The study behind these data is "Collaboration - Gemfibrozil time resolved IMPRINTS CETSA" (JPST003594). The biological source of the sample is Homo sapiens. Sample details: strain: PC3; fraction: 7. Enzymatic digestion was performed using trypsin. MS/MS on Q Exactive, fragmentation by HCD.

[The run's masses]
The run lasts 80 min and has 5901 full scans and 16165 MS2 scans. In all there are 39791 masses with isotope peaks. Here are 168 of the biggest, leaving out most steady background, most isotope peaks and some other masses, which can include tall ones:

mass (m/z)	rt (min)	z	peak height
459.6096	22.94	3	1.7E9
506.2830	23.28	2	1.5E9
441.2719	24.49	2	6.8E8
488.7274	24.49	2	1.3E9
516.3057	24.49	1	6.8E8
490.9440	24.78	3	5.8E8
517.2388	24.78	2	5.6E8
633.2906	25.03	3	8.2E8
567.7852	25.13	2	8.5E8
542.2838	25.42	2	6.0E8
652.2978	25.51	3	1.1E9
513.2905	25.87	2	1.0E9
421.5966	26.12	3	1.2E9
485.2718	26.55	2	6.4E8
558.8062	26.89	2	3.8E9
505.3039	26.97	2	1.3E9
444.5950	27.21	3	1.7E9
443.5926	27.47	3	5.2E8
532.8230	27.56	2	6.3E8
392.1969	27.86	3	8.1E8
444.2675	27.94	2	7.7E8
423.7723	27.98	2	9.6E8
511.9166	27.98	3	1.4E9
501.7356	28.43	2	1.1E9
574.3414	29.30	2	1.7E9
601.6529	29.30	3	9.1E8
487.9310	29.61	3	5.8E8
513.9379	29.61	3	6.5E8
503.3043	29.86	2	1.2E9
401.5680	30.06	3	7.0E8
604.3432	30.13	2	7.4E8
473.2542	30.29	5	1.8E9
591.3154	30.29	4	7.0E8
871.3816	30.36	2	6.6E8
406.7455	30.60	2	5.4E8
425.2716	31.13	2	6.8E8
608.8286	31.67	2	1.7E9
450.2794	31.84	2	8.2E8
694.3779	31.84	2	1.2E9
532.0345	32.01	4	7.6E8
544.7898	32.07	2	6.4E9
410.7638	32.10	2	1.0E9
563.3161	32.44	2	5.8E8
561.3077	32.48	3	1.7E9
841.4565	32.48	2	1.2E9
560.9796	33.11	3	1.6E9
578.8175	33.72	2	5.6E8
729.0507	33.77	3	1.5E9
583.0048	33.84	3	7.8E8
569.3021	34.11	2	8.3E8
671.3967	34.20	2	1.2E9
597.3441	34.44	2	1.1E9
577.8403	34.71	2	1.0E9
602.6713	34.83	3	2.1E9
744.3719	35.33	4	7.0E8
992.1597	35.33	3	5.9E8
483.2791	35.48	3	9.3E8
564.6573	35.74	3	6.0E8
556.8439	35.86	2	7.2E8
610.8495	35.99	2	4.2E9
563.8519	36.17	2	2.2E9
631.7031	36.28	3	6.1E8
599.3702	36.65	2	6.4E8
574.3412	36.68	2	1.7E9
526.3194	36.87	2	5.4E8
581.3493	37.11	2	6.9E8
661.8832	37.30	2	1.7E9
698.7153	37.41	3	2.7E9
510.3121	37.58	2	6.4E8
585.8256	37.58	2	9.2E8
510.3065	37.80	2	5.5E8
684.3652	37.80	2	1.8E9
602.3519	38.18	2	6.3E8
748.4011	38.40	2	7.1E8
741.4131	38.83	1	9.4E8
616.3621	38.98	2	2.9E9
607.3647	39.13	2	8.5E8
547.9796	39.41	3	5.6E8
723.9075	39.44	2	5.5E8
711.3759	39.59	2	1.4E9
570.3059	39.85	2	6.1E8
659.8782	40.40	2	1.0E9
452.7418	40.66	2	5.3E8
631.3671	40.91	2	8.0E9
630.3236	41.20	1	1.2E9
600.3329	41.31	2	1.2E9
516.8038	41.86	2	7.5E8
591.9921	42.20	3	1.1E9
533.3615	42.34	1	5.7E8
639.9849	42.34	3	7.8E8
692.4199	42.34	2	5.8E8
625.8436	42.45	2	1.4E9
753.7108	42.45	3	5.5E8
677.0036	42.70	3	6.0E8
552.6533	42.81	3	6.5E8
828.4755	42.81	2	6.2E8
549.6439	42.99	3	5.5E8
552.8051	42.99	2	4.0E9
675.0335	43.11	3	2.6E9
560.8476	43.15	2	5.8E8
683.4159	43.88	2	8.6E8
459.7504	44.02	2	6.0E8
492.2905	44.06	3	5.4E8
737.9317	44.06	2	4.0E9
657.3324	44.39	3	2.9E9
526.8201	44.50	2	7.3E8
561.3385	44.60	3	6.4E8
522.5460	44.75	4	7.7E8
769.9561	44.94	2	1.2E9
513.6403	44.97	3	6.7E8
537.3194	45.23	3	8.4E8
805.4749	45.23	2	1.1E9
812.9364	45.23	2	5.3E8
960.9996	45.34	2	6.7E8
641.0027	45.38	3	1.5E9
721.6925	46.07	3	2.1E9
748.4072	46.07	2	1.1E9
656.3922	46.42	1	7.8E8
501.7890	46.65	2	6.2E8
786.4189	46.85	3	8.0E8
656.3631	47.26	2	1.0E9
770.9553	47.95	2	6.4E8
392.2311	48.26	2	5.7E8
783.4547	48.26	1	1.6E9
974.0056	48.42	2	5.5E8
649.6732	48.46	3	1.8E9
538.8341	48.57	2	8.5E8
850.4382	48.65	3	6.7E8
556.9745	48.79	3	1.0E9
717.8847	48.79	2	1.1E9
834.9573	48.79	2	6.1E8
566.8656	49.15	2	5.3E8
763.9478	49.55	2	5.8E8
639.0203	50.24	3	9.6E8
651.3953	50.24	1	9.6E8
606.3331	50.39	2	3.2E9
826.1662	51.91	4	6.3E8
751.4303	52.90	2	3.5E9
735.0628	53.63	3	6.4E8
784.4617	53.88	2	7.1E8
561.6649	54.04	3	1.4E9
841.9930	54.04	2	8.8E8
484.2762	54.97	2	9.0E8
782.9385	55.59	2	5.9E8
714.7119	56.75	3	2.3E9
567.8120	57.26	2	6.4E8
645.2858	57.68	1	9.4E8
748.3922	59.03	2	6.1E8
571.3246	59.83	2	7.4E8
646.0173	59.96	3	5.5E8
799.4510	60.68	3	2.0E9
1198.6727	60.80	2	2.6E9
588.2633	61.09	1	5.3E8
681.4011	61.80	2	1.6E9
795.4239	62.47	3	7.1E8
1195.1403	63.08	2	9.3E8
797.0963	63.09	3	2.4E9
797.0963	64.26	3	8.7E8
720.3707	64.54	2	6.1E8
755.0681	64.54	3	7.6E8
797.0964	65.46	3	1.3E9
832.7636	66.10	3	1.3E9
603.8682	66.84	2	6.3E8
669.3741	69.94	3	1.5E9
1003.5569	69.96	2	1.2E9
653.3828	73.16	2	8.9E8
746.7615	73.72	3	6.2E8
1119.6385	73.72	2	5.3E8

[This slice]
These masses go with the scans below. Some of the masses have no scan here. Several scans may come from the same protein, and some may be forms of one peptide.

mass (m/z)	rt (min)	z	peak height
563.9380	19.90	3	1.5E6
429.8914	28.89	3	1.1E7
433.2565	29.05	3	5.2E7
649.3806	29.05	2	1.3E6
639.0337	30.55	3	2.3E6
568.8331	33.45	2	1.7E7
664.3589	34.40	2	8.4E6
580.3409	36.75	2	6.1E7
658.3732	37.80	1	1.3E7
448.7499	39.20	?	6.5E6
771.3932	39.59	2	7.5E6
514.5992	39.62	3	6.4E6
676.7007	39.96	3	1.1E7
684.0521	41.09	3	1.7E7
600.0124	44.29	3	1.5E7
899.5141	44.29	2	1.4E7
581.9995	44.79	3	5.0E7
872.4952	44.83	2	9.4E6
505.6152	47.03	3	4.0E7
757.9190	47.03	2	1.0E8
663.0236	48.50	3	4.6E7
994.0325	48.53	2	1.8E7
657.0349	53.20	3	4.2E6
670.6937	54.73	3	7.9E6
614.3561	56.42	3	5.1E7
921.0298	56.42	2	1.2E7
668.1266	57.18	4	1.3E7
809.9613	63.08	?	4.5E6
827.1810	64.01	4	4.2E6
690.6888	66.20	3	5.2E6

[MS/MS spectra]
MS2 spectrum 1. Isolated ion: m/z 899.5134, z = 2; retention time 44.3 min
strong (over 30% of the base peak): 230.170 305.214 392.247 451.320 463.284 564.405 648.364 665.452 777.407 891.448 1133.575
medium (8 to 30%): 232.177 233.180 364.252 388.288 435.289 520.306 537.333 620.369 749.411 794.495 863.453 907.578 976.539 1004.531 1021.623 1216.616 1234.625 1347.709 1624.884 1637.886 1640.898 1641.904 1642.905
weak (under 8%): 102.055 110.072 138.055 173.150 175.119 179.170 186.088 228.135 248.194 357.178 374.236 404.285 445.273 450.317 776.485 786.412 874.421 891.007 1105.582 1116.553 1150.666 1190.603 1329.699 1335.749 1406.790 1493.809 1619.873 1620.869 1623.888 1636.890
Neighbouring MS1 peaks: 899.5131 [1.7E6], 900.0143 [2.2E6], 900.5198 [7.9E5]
First choice: [TMTpro]-SAGQENLETLK[TMTpro]
Match confidence: 0.99
Source protein: Nestin (NES, P48681)
Peaks accounted for:
102.055	Imm-E
186.088	GQ internal
228.135	NL internal
305.214	cleaved tag
357.178	ENL internal
364.252	a1
392.247	b1
435.289	a2
445.273	b2-H2O
451.320	y1
463.284	b2
520.306	b3
564.405	y2
620.369	a4
648.364	b4
665.452	y3
749.411	a5
776.485	y4-H2O
777.407	b5
794.495	y4
863.453	a6
874.421	b6-NH3
891.007	parent-NH3(2+)
891.448	b6
907.578	y5
976.539	a7
1004.531	b7
1021.623	y6
1105.582	a8
1116.553	b8-NH3
1133.575	b8
1150.666	y7
1216.616	b9-H2O
1234.625	b9
1329.699	b10-H2O
1335.749	y9
1347.709	b10
1406.790	y10

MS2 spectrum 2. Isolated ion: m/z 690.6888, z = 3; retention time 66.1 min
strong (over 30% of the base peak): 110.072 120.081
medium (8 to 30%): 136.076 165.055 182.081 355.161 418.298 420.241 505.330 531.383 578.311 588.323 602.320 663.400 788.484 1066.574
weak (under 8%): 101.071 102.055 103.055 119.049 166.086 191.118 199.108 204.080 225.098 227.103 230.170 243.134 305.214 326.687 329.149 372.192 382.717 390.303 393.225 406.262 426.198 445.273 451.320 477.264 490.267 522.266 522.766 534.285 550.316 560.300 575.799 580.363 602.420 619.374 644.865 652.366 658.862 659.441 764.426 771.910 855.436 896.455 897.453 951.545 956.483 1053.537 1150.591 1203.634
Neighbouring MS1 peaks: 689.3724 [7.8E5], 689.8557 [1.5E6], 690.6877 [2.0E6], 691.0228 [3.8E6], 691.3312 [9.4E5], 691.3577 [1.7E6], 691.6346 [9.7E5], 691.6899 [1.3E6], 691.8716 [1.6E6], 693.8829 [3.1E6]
First choice: none found

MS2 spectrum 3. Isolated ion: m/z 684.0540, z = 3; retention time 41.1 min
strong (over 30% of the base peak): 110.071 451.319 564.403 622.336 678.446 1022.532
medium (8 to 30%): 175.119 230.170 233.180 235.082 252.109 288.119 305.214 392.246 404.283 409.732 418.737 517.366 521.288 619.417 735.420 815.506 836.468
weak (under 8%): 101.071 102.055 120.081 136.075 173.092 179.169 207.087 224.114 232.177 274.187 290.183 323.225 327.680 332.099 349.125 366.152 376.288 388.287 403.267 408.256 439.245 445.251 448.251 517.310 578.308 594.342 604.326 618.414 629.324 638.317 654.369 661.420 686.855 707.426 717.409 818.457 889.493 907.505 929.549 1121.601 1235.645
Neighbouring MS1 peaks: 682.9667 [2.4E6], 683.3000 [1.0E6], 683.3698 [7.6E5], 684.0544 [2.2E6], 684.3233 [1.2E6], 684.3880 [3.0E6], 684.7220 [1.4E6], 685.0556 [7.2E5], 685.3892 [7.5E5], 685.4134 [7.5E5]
First choice: [TMTpro]-SETITADVNHNLK[TMTpro]
Match confidence: 0.99
Source protein: UDP-N-acetylhexosamine pyrophosphorylase (UAP1, Q16222)
Peaks accounted for:
102.055	Imm-E
110.071	Imm-H
173.092	TA internal
224.114	NH-CO internal
252.109	NH internal
288.119	TAD internal
305.214	cleaved tag
366.152	NHN internal
392.246	b1
408.256	y4(2+)
451.319	y1
521.288	b2
564.403	y2
594.342	a3
604.326	b3-H2O
622.336	b3
661.420	y3-NH3
678.446	y3
686.855	b10(2+)
707.426	a4
717.409	b4-H2O
735.420	b4
815.506	y4
818.457	b5-H2O
836.468	b5
889.493	b6-H2O
907.505	b6
929.549	y5
1022.532	b7
1121.601	b8
1235.645	b9

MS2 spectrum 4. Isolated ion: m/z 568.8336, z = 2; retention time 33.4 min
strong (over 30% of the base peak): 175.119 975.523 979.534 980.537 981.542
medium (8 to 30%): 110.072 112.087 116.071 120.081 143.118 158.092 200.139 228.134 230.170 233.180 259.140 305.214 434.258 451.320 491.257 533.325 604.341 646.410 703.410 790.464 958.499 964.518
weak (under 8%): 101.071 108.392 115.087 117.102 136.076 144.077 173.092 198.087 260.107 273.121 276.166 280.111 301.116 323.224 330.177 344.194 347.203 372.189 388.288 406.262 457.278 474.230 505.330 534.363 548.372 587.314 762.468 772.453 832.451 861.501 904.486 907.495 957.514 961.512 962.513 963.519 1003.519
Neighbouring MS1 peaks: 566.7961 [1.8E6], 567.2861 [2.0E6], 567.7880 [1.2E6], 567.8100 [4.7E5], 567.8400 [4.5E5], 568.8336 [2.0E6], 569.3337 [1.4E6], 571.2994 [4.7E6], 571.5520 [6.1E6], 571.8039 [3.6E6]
First choice: [TMTpro]-EVLGSATR
Match confidence: 0.99
Source protein: UDP-N-acetylhexosamine pyrophosphorylase (UAP1, Q16222)
Peaks accounted for:
112.087	Imm-R-NH3
158.092	y1-NH3
175.119	y1
259.140	y2-NH3
276.166	y2
305.214	cleaved tag
330.177	y3-NH3
347.203	y3
406.262	a1
434.258	b1
474.230	y5-NH3
491.257	y5
505.330	a2
533.325	b2
587.314	y6-NH3
604.341	y6
646.410	b3
703.410	y7
762.468	a5
772.453	b5-H2O
790.464	b5
861.501	b6

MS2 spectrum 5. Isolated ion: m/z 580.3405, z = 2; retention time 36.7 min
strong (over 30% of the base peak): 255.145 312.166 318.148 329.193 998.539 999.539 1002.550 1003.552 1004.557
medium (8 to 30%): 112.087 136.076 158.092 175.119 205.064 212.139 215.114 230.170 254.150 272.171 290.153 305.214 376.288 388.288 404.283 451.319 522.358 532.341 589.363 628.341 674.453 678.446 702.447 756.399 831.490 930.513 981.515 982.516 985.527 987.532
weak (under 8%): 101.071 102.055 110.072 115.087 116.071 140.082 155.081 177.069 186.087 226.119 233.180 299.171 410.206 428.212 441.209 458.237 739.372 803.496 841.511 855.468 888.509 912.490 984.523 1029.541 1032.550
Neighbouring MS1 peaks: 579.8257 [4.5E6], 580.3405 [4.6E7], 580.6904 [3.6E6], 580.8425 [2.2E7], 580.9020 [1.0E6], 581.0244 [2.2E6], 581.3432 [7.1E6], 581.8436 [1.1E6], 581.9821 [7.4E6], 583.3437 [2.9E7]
First choice: [TMTpro]-VQGLEGPR
Match confidence: 0.99
Source protein: Nestin (NES, P48681)
Peaks accounted for:
101.071	Imm-Q
102.055	Imm-E
112.087	Imm-R-NH3
158.092	y1-NH3
175.119	y1
255.145	y2-NH3
272.171	y2
299.171	QGL internal
305.214	cleaved tag
312.166	y3-NH3
329.193	y3
376.288	a1
404.283	b1
428.212	QGLE internal
441.209	y4-NH3
458.237	y4
532.341	b2
589.363	b3
628.341	y6
674.453	a4
702.447	b4
739.372	y7-NH3
756.399	y7
803.496	a5
831.490	b5
888.509	b6

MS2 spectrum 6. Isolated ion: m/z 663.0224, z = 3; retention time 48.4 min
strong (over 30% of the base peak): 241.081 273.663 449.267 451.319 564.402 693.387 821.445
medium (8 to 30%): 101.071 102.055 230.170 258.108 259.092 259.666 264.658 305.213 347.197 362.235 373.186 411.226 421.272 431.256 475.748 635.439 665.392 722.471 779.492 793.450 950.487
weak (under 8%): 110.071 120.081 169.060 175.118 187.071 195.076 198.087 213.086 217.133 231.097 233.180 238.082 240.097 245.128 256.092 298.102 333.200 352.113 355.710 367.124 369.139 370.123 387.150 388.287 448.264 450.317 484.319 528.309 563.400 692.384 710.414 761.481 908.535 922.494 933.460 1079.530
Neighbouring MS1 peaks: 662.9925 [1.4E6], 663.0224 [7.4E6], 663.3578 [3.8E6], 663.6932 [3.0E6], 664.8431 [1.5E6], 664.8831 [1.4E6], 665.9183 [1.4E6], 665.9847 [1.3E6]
First choice: [TMTpro]-GSPFQEEEGSALK[TMTpro]
Match confidence: 0.99
Source protein: Nestin (NES, P48681)
Peaks accounted for:
101.071	Imm-Q
102.055	Imm-E
120.081	Imm-F
169.060	EG-H2O internal
187.071	EG internal
217.133	PF-CO internal
231.097	EE-CO internal
240.097	QE-H2O internal
241.081	EE-H2O internal
245.128	PF internal
258.108	QE internal
259.092	EE internal
305.213	cleaved tag
362.235	b1
369.139	QEE-H2O internal
373.186	PFQ internal
387.150	QEE internal
421.272	a2
431.256	b2-H2O
449.267	b2
451.319	y1
528.309	b3-H2O
564.402	y2
635.439	y3
665.392	a4
693.387	b4
722.471	y4
761.481	y5-H2O
779.492	y5
793.450	a5
821.445	b5
908.535	y6
922.494	a6
933.460	b6-NH3
950.487	b6
1079.530	b7

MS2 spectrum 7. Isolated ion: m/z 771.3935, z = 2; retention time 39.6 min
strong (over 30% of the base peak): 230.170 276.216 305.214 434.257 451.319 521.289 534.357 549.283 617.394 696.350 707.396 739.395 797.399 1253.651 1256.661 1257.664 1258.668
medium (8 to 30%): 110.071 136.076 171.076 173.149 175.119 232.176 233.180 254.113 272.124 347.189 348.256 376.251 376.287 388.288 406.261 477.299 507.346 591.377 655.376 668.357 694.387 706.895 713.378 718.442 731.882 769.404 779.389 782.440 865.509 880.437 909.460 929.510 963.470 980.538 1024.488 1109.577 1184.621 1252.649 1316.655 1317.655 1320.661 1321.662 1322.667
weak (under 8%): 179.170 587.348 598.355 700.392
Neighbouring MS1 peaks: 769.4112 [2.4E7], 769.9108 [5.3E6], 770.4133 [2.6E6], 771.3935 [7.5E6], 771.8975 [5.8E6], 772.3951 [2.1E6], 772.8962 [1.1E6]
First choice: [TMTpro]-EDFTM[Oxidation]M[Oxidation]K[TMTpro]
Match confidence: 0.99
Source protein: Glycogen [starch] synthase, muscle (GYS1, P13807)
Peaks accounted for:
305.214	cleaved tag
406.261	a1
434.257	b1
451.319	y1
521.289	a2
534.357	y2-CH4SO
549.283	b2
598.355	y2
668.357	a3
696.350	b3
739.395	parent-CH4SO(2+)
769.404	a4
779.389	b4-H2O
782.440	y4-CH4SO
797.399	b4
880.437	b5-CH4SO
929.510	y5-CH4SO

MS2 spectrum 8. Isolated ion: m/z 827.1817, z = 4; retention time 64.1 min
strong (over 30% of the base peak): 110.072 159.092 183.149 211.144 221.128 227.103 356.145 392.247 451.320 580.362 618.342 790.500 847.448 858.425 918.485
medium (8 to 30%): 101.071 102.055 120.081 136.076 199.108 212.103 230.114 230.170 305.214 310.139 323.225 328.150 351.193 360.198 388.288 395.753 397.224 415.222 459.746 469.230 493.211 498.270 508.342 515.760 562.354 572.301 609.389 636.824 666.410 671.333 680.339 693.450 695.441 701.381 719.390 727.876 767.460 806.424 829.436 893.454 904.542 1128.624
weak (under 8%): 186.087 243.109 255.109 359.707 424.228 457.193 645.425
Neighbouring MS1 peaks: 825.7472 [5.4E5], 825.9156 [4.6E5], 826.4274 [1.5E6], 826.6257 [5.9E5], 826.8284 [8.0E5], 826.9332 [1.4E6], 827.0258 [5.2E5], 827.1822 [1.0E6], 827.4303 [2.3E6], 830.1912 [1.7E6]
First choice: [TMTpro]-SPETQAPLWTPEEINQGAM[Oxidation]NPLEK[TMTpro] selected as M+1
Match confidence: 0.85
Other possibilities: something else (prob. 0.15)
Source protein: Nestin (NES, P48681)
Peaks accounted for:
101.071	Imm-Q
102.055	Imm-E
159.092	Imm-W
183.149	PL-CO internal
186.087	QG internal
199.108	TP internal
211.144	PL internal
212.103	NP internal
227.103	PE internal
230.114	TQ internal
243.109	NQ internal
305.214	cleaved tag
310.139	PET-H2O internal
328.150	PET internal
356.145	PEE internal
392.247	b1
395.753	y4(2+)
397.224	PLW internal
451.320	y1
457.193	TPEE internal
469.230	PEEI internal
498.270	PLWT internal
562.354	y2-H2O
580.362	y2
618.342	b3
693.450	y3
701.381	b4-H2O
719.390	b4
790.500	y4
829.436	b5-H2O
847.448	b5
904.542	y5
918.485	b6
1128.624	b8

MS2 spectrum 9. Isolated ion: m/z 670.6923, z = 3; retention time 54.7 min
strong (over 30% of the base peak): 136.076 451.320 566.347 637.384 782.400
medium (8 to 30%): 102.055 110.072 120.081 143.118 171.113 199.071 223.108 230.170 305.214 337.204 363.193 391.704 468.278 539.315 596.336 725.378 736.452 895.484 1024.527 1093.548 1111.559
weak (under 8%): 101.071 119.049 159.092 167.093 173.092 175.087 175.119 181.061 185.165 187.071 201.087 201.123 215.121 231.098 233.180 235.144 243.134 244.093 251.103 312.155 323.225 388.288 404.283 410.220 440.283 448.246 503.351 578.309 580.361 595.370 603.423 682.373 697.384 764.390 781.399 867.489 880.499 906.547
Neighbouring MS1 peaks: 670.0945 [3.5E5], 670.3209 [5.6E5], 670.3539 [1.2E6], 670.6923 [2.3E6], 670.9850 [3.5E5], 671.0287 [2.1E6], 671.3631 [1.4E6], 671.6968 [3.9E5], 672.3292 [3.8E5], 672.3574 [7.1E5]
First choice: [TMTpro]-YAGEGLESYVADK[TMTpro]
Match confidence: 0.99
Source protein: UDP-N-acetylhexosamine pyrophosphorylase (UAP1, Q16222)
Peaks accounted for:
102.055	Imm-E
136.076	Imm-Y
143.118	GL-CO internal
171.113	GL internal
187.071	GE internal
223.108	SY-CO internal
243.134	LE internal
244.093	GEG internal
251.103	SY internal
305.214	cleaved tag
440.283	a1
451.320	y1
468.278	b1
539.315	b2
566.347	y2
596.336	b3
637.384	y3
697.384	a4
725.378	b4
736.452	y4
764.390	b5-H2O
782.400	b5
867.489	a6
895.484	b6
1024.527	b7
1093.548	b8-H2O
1111.559	b8

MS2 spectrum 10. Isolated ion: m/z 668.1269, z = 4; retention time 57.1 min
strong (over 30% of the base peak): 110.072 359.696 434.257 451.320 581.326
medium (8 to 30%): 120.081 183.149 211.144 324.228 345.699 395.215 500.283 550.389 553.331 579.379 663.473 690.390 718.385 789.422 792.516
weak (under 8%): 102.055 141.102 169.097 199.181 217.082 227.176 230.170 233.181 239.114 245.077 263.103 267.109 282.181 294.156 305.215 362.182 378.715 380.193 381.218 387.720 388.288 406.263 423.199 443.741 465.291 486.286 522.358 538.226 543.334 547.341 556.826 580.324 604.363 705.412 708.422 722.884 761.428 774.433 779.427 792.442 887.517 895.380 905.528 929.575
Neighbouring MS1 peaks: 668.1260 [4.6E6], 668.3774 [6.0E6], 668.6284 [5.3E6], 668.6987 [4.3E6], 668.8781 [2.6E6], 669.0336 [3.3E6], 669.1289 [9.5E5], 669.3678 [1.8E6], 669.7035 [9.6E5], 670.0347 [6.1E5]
First choice: [TMTpro]-EFHAPLIIDEN[Deamidated]GVHELVK[TMTpro]
Match confidence: 0.95
Source protein: UDP-N-acetylhexosamine pyrophosphorylase (UAP1, Q16222)
Peaks accounted for:
102.055	Imm-E
110.072	Imm-H
120.081	Imm-F
141.102	AP-CO internal
169.097	AP internal
183.149	PL-CO internal
199.181	LI-CO internal
211.144	PL internal
217.082	DE-CO internal
227.176	LI internal
239.114	HE-CO internal
245.077	DE internal
267.109	HE internal
282.181	APL internal
294.156	GVH internal
305.215	cleaved tag
324.228	PLI internal
359.696	b3(2+)
362.182	HEL-H2O internal
380.193	HEL internal
395.215	b4(2+)
406.263	a1
423.199	GVHE internal
434.257	b1
443.741	b5(2+)
451.320	y1
465.291	y5(2+)
500.283	b6(2+)
543.334	y7(2+)
550.389	y2
553.331	a2
556.826	b7(2+)
581.326	b2
604.363	b8-H2O(2+)
663.473	y3
690.390	a3
718.385	b3
722.884	y10(2+)
761.428	a4
779.427	y11(2+)
789.422	b4
792.516	y4
929.575	y5

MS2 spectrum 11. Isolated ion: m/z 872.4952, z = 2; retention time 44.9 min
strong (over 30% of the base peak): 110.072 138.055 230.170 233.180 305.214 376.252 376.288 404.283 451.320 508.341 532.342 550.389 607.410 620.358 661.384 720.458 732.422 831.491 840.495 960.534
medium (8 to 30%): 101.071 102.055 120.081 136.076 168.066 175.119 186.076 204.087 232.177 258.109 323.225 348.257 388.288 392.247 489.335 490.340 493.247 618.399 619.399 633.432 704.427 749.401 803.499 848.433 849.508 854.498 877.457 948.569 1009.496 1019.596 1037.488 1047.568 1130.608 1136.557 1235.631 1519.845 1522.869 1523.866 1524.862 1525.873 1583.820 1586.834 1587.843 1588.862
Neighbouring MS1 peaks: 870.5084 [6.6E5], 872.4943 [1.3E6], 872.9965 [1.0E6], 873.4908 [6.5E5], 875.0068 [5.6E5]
First choice: [TMTpro]-VQEAVESM[Oxidation]VK[TMTpro]
Match confidence: 0.99
Source protein: Protein FAM136A (FAM136A, Q96C01)
Peaks accounted for:
101.071	Imm-Q
102.055	Imm-E
305.214	cleaved tag
376.288	a1
404.283	b1
451.320	y1
532.342	b2
550.389	y2
661.384	b3
704.427	a4
720.458	y4-CH4SO
732.422	b4
803.499	a5
831.491	b5
840.495	parent-CH4SO(2+)
948.569	y6-CH4SO
960.534	b6
1047.568	b7
1130.608	b8-CH4SO

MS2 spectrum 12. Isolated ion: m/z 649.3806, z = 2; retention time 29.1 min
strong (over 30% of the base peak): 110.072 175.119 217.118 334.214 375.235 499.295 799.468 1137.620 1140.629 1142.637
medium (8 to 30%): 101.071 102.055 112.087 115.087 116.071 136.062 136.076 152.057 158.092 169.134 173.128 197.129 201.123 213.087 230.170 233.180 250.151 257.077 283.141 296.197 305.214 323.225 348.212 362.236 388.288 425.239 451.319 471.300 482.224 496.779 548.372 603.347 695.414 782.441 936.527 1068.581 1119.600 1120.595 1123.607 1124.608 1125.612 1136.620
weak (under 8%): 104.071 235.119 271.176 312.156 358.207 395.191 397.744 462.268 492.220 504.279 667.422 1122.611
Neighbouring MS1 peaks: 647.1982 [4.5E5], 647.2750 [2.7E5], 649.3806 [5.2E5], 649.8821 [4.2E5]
First choice: [TMTpro]-GHPVVESLR
Match confidence: 0.99
Source protein: Ribulose-phosphate 3-epimerase (RPE, Q96AT9) (or a close relative)
Peaks accounted for:
102.055	Imm-E
110.072	Imm-H
112.087	Imm-R-NH3
158.092	y1-NH3
175.119	y1
271.176	y2-NH3
296.197	PVV internal
305.214	cleaved tag
348.212	b4(2+)
358.207	y3-NH3
362.236	b1
375.235	y3
397.744	b5(2+)
425.239	PVVE internal
462.268	b6(2+)
471.300	a2
496.779	b7-H2O(2+)
499.295	b2
504.279	y4
603.347	y5
667.422	a4
695.414	b4
782.441	y7-NH3
799.468	y7
936.527	y8

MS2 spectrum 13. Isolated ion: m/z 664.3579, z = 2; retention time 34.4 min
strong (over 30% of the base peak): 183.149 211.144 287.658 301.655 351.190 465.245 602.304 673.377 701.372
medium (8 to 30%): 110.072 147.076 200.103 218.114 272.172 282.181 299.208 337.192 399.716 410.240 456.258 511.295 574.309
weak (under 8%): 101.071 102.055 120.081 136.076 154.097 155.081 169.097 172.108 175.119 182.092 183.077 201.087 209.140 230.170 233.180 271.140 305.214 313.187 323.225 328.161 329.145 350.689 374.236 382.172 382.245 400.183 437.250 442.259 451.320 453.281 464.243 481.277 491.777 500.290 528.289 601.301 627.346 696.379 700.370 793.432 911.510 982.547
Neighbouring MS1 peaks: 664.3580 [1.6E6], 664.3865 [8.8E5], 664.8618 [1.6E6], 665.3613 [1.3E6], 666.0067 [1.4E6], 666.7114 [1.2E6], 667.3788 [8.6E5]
First choice: [TMTpro]-C[Carbamidomethyl]HVPLAQAQ
Match confidence: 0.99
Source protein: Protein FAM136A (FAM136A, Q96C01)
Peaks accounted for:
101.071	Imm-Q
110.072	Imm-H
147.076	y1
183.149	PL-CO internal
200.103	y2-H2O
201.087	y2-NH3
211.144	PL internal
218.114	y2
271.140	AQA internal
282.181	PLA internal
305.214	cleaved tag
313.187	LAQ internal
328.161	y3-H2O
329.145	y3-NH3
399.716	b4(2+)
400.183	y4-NH3
410.240	PLAQ internal
437.250	a1
456.258	b5(2+)
465.245	b1
481.277	PLAQA internal
491.777	b6(2+)
574.309	a2
602.304	b2
627.346	y6
673.377	a3
701.372	b3
911.510	b5
982.547	b6

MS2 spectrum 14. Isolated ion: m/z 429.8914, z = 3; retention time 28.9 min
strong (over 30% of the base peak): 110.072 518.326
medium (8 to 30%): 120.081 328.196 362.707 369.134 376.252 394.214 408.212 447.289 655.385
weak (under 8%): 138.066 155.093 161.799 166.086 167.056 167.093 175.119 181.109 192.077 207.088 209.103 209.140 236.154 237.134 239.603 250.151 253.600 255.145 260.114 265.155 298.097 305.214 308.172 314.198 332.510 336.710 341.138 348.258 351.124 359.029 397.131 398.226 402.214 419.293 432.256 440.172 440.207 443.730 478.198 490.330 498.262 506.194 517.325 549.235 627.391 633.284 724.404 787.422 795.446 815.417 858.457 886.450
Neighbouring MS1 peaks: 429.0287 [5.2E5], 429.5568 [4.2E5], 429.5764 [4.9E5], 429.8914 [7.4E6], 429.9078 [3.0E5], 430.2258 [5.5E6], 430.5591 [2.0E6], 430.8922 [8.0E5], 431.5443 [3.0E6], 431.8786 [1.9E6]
First choice: [TMTpro]-AAAHC[Carbamidomethyl]AHVF
Match confidence: 0.99
Source protein: Glycogen [starch] synthase, muscle (GYS1, P13807)
Peaks accounted for:
110.072	Imm-H
120.081	Imm-F
166.086	y1
181.109	AH-CO internal
209.103	AH internal
209.140	HV-CO internal
237.134	HV internal
265.155	y2
298.097	HC[Carbamidomethyl] internal
305.214	cleaved tag
308.172	AHV internal
328.196	b4(2+)
348.258	a1
369.134	AHC[Carbamidomethyl] internal
376.252	b1
402.214	y3
408.212	b5(2+)
419.293	a2
440.172	AAHC[Carbamidomethyl] internal
443.730	b6(2+)
447.289	b2
490.330	a3
506.194	HC[Carbamidomethyl]AH internal
518.326	b3
627.391	a4
633.284	y5
655.385	b4
787.422	a5
815.417	b5
858.457	a6
886.450	b6

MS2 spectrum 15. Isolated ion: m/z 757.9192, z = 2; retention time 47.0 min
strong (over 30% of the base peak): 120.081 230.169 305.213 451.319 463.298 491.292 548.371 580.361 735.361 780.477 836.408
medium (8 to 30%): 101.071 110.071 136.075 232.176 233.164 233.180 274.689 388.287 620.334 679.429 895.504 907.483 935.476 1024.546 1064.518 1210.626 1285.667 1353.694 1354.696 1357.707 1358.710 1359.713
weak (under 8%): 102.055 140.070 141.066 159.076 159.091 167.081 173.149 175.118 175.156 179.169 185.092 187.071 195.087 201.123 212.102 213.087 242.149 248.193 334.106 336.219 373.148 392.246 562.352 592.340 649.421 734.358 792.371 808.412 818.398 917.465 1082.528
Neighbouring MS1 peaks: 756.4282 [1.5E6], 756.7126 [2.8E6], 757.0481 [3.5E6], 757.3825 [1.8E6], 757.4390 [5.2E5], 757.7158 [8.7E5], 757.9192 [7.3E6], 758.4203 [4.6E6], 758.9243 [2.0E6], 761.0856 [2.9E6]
First choice: [TMTpro]-WEDTVEK[TMTpro]
Match confidence: 0.99
Source protein: Nestin (NES, P48681)
Peaks accounted for:
102.055	Imm-E
159.091	Imm-W
201.123	TV internal
305.213	cleaved tag
451.319	y1
463.298	a1
491.292	b1
562.352	y2-H2O
580.361	y2
592.340	a2
620.334	b2
679.429	y3
735.361	b3
780.477	y4
808.412	a4
818.398	b4-H2O
836.408	b4
895.504	y5
907.483	a5
917.465	b5-H2O
935.476	b5
1024.546	y6
1064.518	b6

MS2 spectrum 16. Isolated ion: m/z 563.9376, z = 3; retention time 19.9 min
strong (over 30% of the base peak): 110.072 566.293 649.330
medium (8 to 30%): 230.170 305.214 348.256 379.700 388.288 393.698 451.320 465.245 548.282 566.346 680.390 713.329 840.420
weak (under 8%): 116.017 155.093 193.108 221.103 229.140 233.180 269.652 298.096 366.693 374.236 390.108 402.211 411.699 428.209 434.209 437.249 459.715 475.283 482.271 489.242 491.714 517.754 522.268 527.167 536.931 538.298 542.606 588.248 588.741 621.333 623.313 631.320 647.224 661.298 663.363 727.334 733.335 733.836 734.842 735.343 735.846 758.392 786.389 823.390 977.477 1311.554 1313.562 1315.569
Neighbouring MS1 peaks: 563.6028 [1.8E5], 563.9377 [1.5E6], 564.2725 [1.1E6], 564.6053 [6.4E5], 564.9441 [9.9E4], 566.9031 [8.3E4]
First choice: [TMTpro]-C[Carbamidomethyl]TM[Oxidation]HC[Carbamidomethyl]NDK[TMTpro]
Match confidence: 0.99
Source protein: Protein FAM136A (FAM136A, Q96C01)
Peaks accounted for:
110.072	Imm-H
298.096	HC[Carbamidomethyl] internal
305.214	cleaved tag
390.108	C[Carbamidomethyl]ND internal
437.249	a1
451.320	y1
465.245	b1
489.242	y5(2+)
527.167	HC[Carbamidomethyl]ND internal
538.298	a2
542.606	parent-CH4SO(3+)
548.282	b2-H2O
566.293	b2
566.346	y2
649.330	b3-CH4SO
663.363	y3-NH3
680.390	y3
713.329	b3
786.389	b4-CH4SO
823.390	y4-NH3
840.420	y4
977.477	y5

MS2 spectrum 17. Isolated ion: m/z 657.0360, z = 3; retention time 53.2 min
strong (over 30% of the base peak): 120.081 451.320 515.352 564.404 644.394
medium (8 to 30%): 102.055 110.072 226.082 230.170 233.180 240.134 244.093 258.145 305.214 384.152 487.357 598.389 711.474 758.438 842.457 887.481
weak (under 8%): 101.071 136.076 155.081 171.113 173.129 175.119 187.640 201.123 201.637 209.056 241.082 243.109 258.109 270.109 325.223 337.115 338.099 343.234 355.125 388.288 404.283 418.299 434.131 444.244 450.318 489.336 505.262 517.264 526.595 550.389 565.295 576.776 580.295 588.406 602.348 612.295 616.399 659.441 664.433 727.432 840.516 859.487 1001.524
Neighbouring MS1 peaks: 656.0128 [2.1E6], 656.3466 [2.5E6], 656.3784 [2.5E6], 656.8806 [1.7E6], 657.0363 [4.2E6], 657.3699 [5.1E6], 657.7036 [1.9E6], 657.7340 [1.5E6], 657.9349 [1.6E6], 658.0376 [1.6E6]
First choice: [TMTpro]-PLENENQEFLK[TMTpro]
Match confidence: 0.99
Source protein: Nestin (NES, P48681)
Peaks accounted for:
101.071	Imm-Q
102.055	Imm-E
120.081	Imm-F
226.082	EN-H2O internal
243.109	NQ internal
244.093	EN internal
258.109	QE internal
305.214	cleaved tag
451.320	y1
487.357	a2
515.352	b2
564.404	y2
616.399	a3
644.394	b3
711.474	y3
758.438	b4
840.516	y4
859.487	a5
887.481	b5
1001.524	b6

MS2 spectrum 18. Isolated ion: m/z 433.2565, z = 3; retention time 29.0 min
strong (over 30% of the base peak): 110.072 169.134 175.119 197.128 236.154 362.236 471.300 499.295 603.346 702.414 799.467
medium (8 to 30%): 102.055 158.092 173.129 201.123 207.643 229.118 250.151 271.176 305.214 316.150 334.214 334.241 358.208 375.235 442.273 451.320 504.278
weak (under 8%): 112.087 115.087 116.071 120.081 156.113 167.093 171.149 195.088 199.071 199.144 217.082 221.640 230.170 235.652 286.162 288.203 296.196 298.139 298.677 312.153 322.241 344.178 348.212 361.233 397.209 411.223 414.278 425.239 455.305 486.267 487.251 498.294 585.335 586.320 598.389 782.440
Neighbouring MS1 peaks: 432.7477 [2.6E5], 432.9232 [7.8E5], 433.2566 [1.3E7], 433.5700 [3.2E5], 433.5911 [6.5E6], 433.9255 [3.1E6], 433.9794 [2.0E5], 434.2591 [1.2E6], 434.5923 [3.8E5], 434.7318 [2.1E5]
The same neutral mass as scan 12, at another charge and at about the same time. Recurring here: scan 12's b1, b2, b4(2+), y1, y3, y4, y5 and y7.
First choice: [TMTpro]-GHPVVESLR
Match confidence: 0.99
Source protein: Ribulose-phosphate 3-epimerase (RPE, Q96AT9) (or a close relative)
Peaks accounted for:
102.055	Imm-E
110.072	Imm-H
112.087	Imm-R-NH3
158.092	y1-NH3
169.134	PV-CO internal
171.149	VV-CO internal
173.129	SL-CO internal
175.119	y1
197.128	PV internal
199.071	ES-H2O internal
199.144	VV internal
201.123	SL internal
217.082	ES internal
229.118	VE internal
250.151	b2(2+)
271.176	y2-NH3
288.203	y2
296.196	PVV internal
298.139	VES-H2O internal
298.677	b3(2+)
305.214	cleaved tag
316.150	VES internal
334.241	a1
348.212	b4(2+)
358.208	y3-NH3
362.236	b1
375.235	y3
425.239	PVVE internal
471.300	a2
486.267	y4-H2O
487.251	y4-NH3
499.295	b2
504.278	y4
585.335	y5-H2O
586.320	y5-NH3
603.346	y5
702.414	y6
782.440	y7-NH3
799.467	y7

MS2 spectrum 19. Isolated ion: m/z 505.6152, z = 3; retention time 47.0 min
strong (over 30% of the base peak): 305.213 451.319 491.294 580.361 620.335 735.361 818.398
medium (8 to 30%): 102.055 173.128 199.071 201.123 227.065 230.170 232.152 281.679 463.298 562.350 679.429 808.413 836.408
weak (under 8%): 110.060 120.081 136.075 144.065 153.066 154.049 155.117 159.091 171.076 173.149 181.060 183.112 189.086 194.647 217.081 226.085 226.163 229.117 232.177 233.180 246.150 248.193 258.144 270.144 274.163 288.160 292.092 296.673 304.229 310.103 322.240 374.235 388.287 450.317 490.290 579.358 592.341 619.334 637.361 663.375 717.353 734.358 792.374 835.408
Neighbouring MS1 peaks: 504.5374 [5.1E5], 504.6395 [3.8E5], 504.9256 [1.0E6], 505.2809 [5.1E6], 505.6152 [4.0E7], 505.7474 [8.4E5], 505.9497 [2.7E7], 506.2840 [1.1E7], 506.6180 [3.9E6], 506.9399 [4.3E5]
The same neutral mass as scan 15, at another charge and at about the same time. Shared peaks include that scan's b1, b2, b3, b4, y1, y2 and y3.
First choice: [TMTpro]-WEDTVEK[TMTpro]
Match confidence: 0.99
Source protein: Nestin (NES, P48681)
Peaks accounted for:
102.055	Imm-E
159.091	Imm-W
173.128	TV-CO internal
183.112	TV-H2O internal
189.086	DT-CO internal
199.071	DT-H2O internal
201.123	TV internal
217.081	DT internal
226.163	y1(2+)
229.117	VE internal
281.679	y2-H2O(2+)
305.213	cleaved tag
451.319	y1
463.298	a1
491.294	b1
562.350	y2-H2O
580.361	y2
592.341	a2
620.335	b2
679.429	y3
717.353	b3-H2O
735.361	b3
808.413	a4
818.398	b4-H2O
836.408	b4

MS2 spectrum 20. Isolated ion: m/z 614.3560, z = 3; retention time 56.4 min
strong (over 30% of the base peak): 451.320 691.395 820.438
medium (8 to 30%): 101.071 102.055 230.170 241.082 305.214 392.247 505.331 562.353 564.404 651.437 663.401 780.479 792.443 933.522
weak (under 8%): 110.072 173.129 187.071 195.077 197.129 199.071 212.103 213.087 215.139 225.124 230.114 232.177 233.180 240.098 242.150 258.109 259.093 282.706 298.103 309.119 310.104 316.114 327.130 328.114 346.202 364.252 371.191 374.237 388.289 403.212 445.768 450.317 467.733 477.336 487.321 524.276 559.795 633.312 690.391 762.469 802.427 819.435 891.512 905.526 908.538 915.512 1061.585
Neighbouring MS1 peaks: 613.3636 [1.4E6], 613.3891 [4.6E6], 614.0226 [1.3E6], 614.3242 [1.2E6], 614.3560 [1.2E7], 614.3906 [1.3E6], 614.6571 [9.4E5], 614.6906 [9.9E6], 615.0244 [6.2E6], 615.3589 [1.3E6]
First choice: [TMTpro]-SLGEEIQESLK[TMTpro]
Match confidence: 0.99
Source protein: Nestin (NES, P48681)
Peaks accounted for:
101.071	Imm-Q
102.055	Imm-E
187.071	GE internal
230.114	QE-CO internal
240.098	QE-H2O internal
241.082	EE-H2O internal
242.150	IQ internal
258.109	QE internal
259.093	EE internal
282.706	y2(2+)
298.103	GEE-H2O internal
305.214	cleaved tag
316.114	GEE internal
364.252	a1
371.191	EIQ internal
392.247	b1
445.768	y5-H2O(2+)
451.320	y1
477.336	a2
487.321	b2-H2O
505.331	b2
562.353	b3
564.404	y2
651.437	y3
663.401	a4
691.395	b4
762.469	y4-H2O
780.479	y4
792.443	a5
802.427	b5-H2O
820.438	b5
891.512	y5-NH3
905.526	a6
908.538	y5
915.512	b6-H2O
933.522	b6
1061.585	b7

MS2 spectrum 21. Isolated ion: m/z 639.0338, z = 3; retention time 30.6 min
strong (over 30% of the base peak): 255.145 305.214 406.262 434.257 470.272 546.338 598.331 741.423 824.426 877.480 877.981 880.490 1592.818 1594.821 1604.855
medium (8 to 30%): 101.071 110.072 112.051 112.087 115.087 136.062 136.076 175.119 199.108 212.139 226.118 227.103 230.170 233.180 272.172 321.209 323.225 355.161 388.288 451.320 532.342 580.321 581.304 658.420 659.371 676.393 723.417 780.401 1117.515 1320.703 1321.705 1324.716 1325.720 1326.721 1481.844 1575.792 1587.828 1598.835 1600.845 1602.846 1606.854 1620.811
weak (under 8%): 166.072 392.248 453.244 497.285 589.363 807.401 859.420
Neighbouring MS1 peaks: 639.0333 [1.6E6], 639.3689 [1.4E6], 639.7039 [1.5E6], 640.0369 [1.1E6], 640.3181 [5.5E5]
First choice: [TMTpro]-EPQK[TMTpro]PEQPTPR
Match confidence: 0.99
Source protein: WASH complex subunit 2A (WASHC2A, Q641Q2) (or a close relative)
Peaks accounted for:
101.071	Imm-Q
112.087	Imm-R-NH3
175.119	y1
199.108	PT internal
226.118	PQ internal
227.103	PE internal
255.145	y2-NH3
272.172	y2
305.214	cleaved tag
355.161	PEQ internal
406.262	a1
434.257	b1
453.244	y4-NH3
470.272	y4
546.338	b4(2+)
580.321	y5-H2O
581.304	y5-NH3
598.331	y5
658.420	PQK[TMTpro] internal
659.371	b3
723.417	b7(2+)
741.423	y10(2+)
807.401	y7-NH3
824.426	y7
1481.844	y10

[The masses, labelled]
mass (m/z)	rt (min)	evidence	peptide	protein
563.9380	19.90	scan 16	[TMTpro]-C[Carbamidomethyl]TM[Oxidation]HC[Carbamidomethyl]NDK[TMTpro]	FAM136A
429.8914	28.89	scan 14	[TMTpro]-AAAHC[Carbamidomethyl]AHVF	GYS1
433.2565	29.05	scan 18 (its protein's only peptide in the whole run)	[TMTpro]-GHPVVESLR	RPE (or a close relative) (rests on one peptide)
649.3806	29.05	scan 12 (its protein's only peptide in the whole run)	[TMTpro]-GHPVVESLR	RPE (or a close relative) (rests on one peptide)
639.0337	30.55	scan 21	[TMTpro]-EPQK[TMTpro]PEQPTPR	WASHC2A (or a close relative)
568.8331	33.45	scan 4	[TMTpro]-EVLGSATR	UAP1
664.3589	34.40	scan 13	[TMTpro]-C[Carbamidomethyl]HVPLAQAQ	FAM136A
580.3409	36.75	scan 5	[TMTpro]-VQGLEGPR	NES
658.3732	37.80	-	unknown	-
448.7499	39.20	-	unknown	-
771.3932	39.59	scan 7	[TMTpro]-EDFTM[Oxidation]M[Oxidation]K[TMTpro]	GYS1
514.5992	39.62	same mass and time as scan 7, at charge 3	[TMTpro]-EDFTM[Oxidation]M[Oxidation]K[TMTpro]	GYS1
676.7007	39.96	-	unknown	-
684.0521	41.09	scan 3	[TMTpro]-SETITADVNHNLK[TMTpro]	UAP1
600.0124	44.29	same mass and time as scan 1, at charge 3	[TMTpro]-SAGQENLETLK[TMTpro]	NES
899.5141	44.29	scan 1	[TMTpro]-SAGQENLETLK[TMTpro]	NES
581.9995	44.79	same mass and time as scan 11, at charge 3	[TMTpro]-VQEAVESM[Oxidation]VK[TMTpro]	FAM136A
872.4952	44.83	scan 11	[TMTpro]-VQEAVESM[Oxidation]VK[TMTpro]	FAM136A
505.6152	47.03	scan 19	[TMTpro]-WEDTVEK[TMTpro]	NES
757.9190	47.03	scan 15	[TMTpro]-WEDTVEK[TMTpro]	NES
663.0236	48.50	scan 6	[TMTpro]-GSPFQEEEGSALK[TMTpro]	NES
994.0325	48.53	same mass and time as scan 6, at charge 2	[TMTpro]-GSPFQEEEGSALK[TMTpro]	NES
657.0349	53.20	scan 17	[TMTpro]-PLENENQEFLK[TMTpro]	NES
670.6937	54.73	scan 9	[TMTpro]-YAGEGLESYVADK[TMTpro]	UAP1
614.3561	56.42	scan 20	[TMTpro]-SLGEEIQESLK[TMTpro]	NES
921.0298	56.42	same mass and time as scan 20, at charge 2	[TMTpro]-SLGEEIQESLK[TMTpro]	NES
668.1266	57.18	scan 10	[TMTpro]-EFHAPLIIDEN[Deamidated]GVHELVK[TMTpro]	UAP1
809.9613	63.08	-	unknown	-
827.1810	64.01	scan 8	[TMTpro]-SPETQAPLWTPEEINQGAM[Oxidation]NPLEK[TMTpro] selected as M+1	NES
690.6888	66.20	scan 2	unknown	-

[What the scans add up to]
- Scans 1, 5, 6, 8, 15, 17, 19 and 20: 7 peptides of Nestin (NES, P48681). These scans cover residues 548-558, 798-808, 831-865, 951-957, 1134-1141 and 1576-1588 of its 1621 residues.
- Scans 3, 4, 9 and 10: 4 peptides of UDP-N-acetylhexosamine pyrophosphorylase (UAP1, Q16222). These scans cover residues 75-82, 460-472 and 489-519 of its 522 residues.
- Scans 7 and 14: 2 peptides of Glycogen [starch] synthase, muscle (GYS1, P13807). These scans cover residues 247-255 and 423-429 of its 737 residues.
- Scans 11, 13 and 16: 3 peptides of Protein FAM136A (FAM136A, Q96C01). These scans cover residues 9-18, 57-65 and 82-89 of its 138 residues.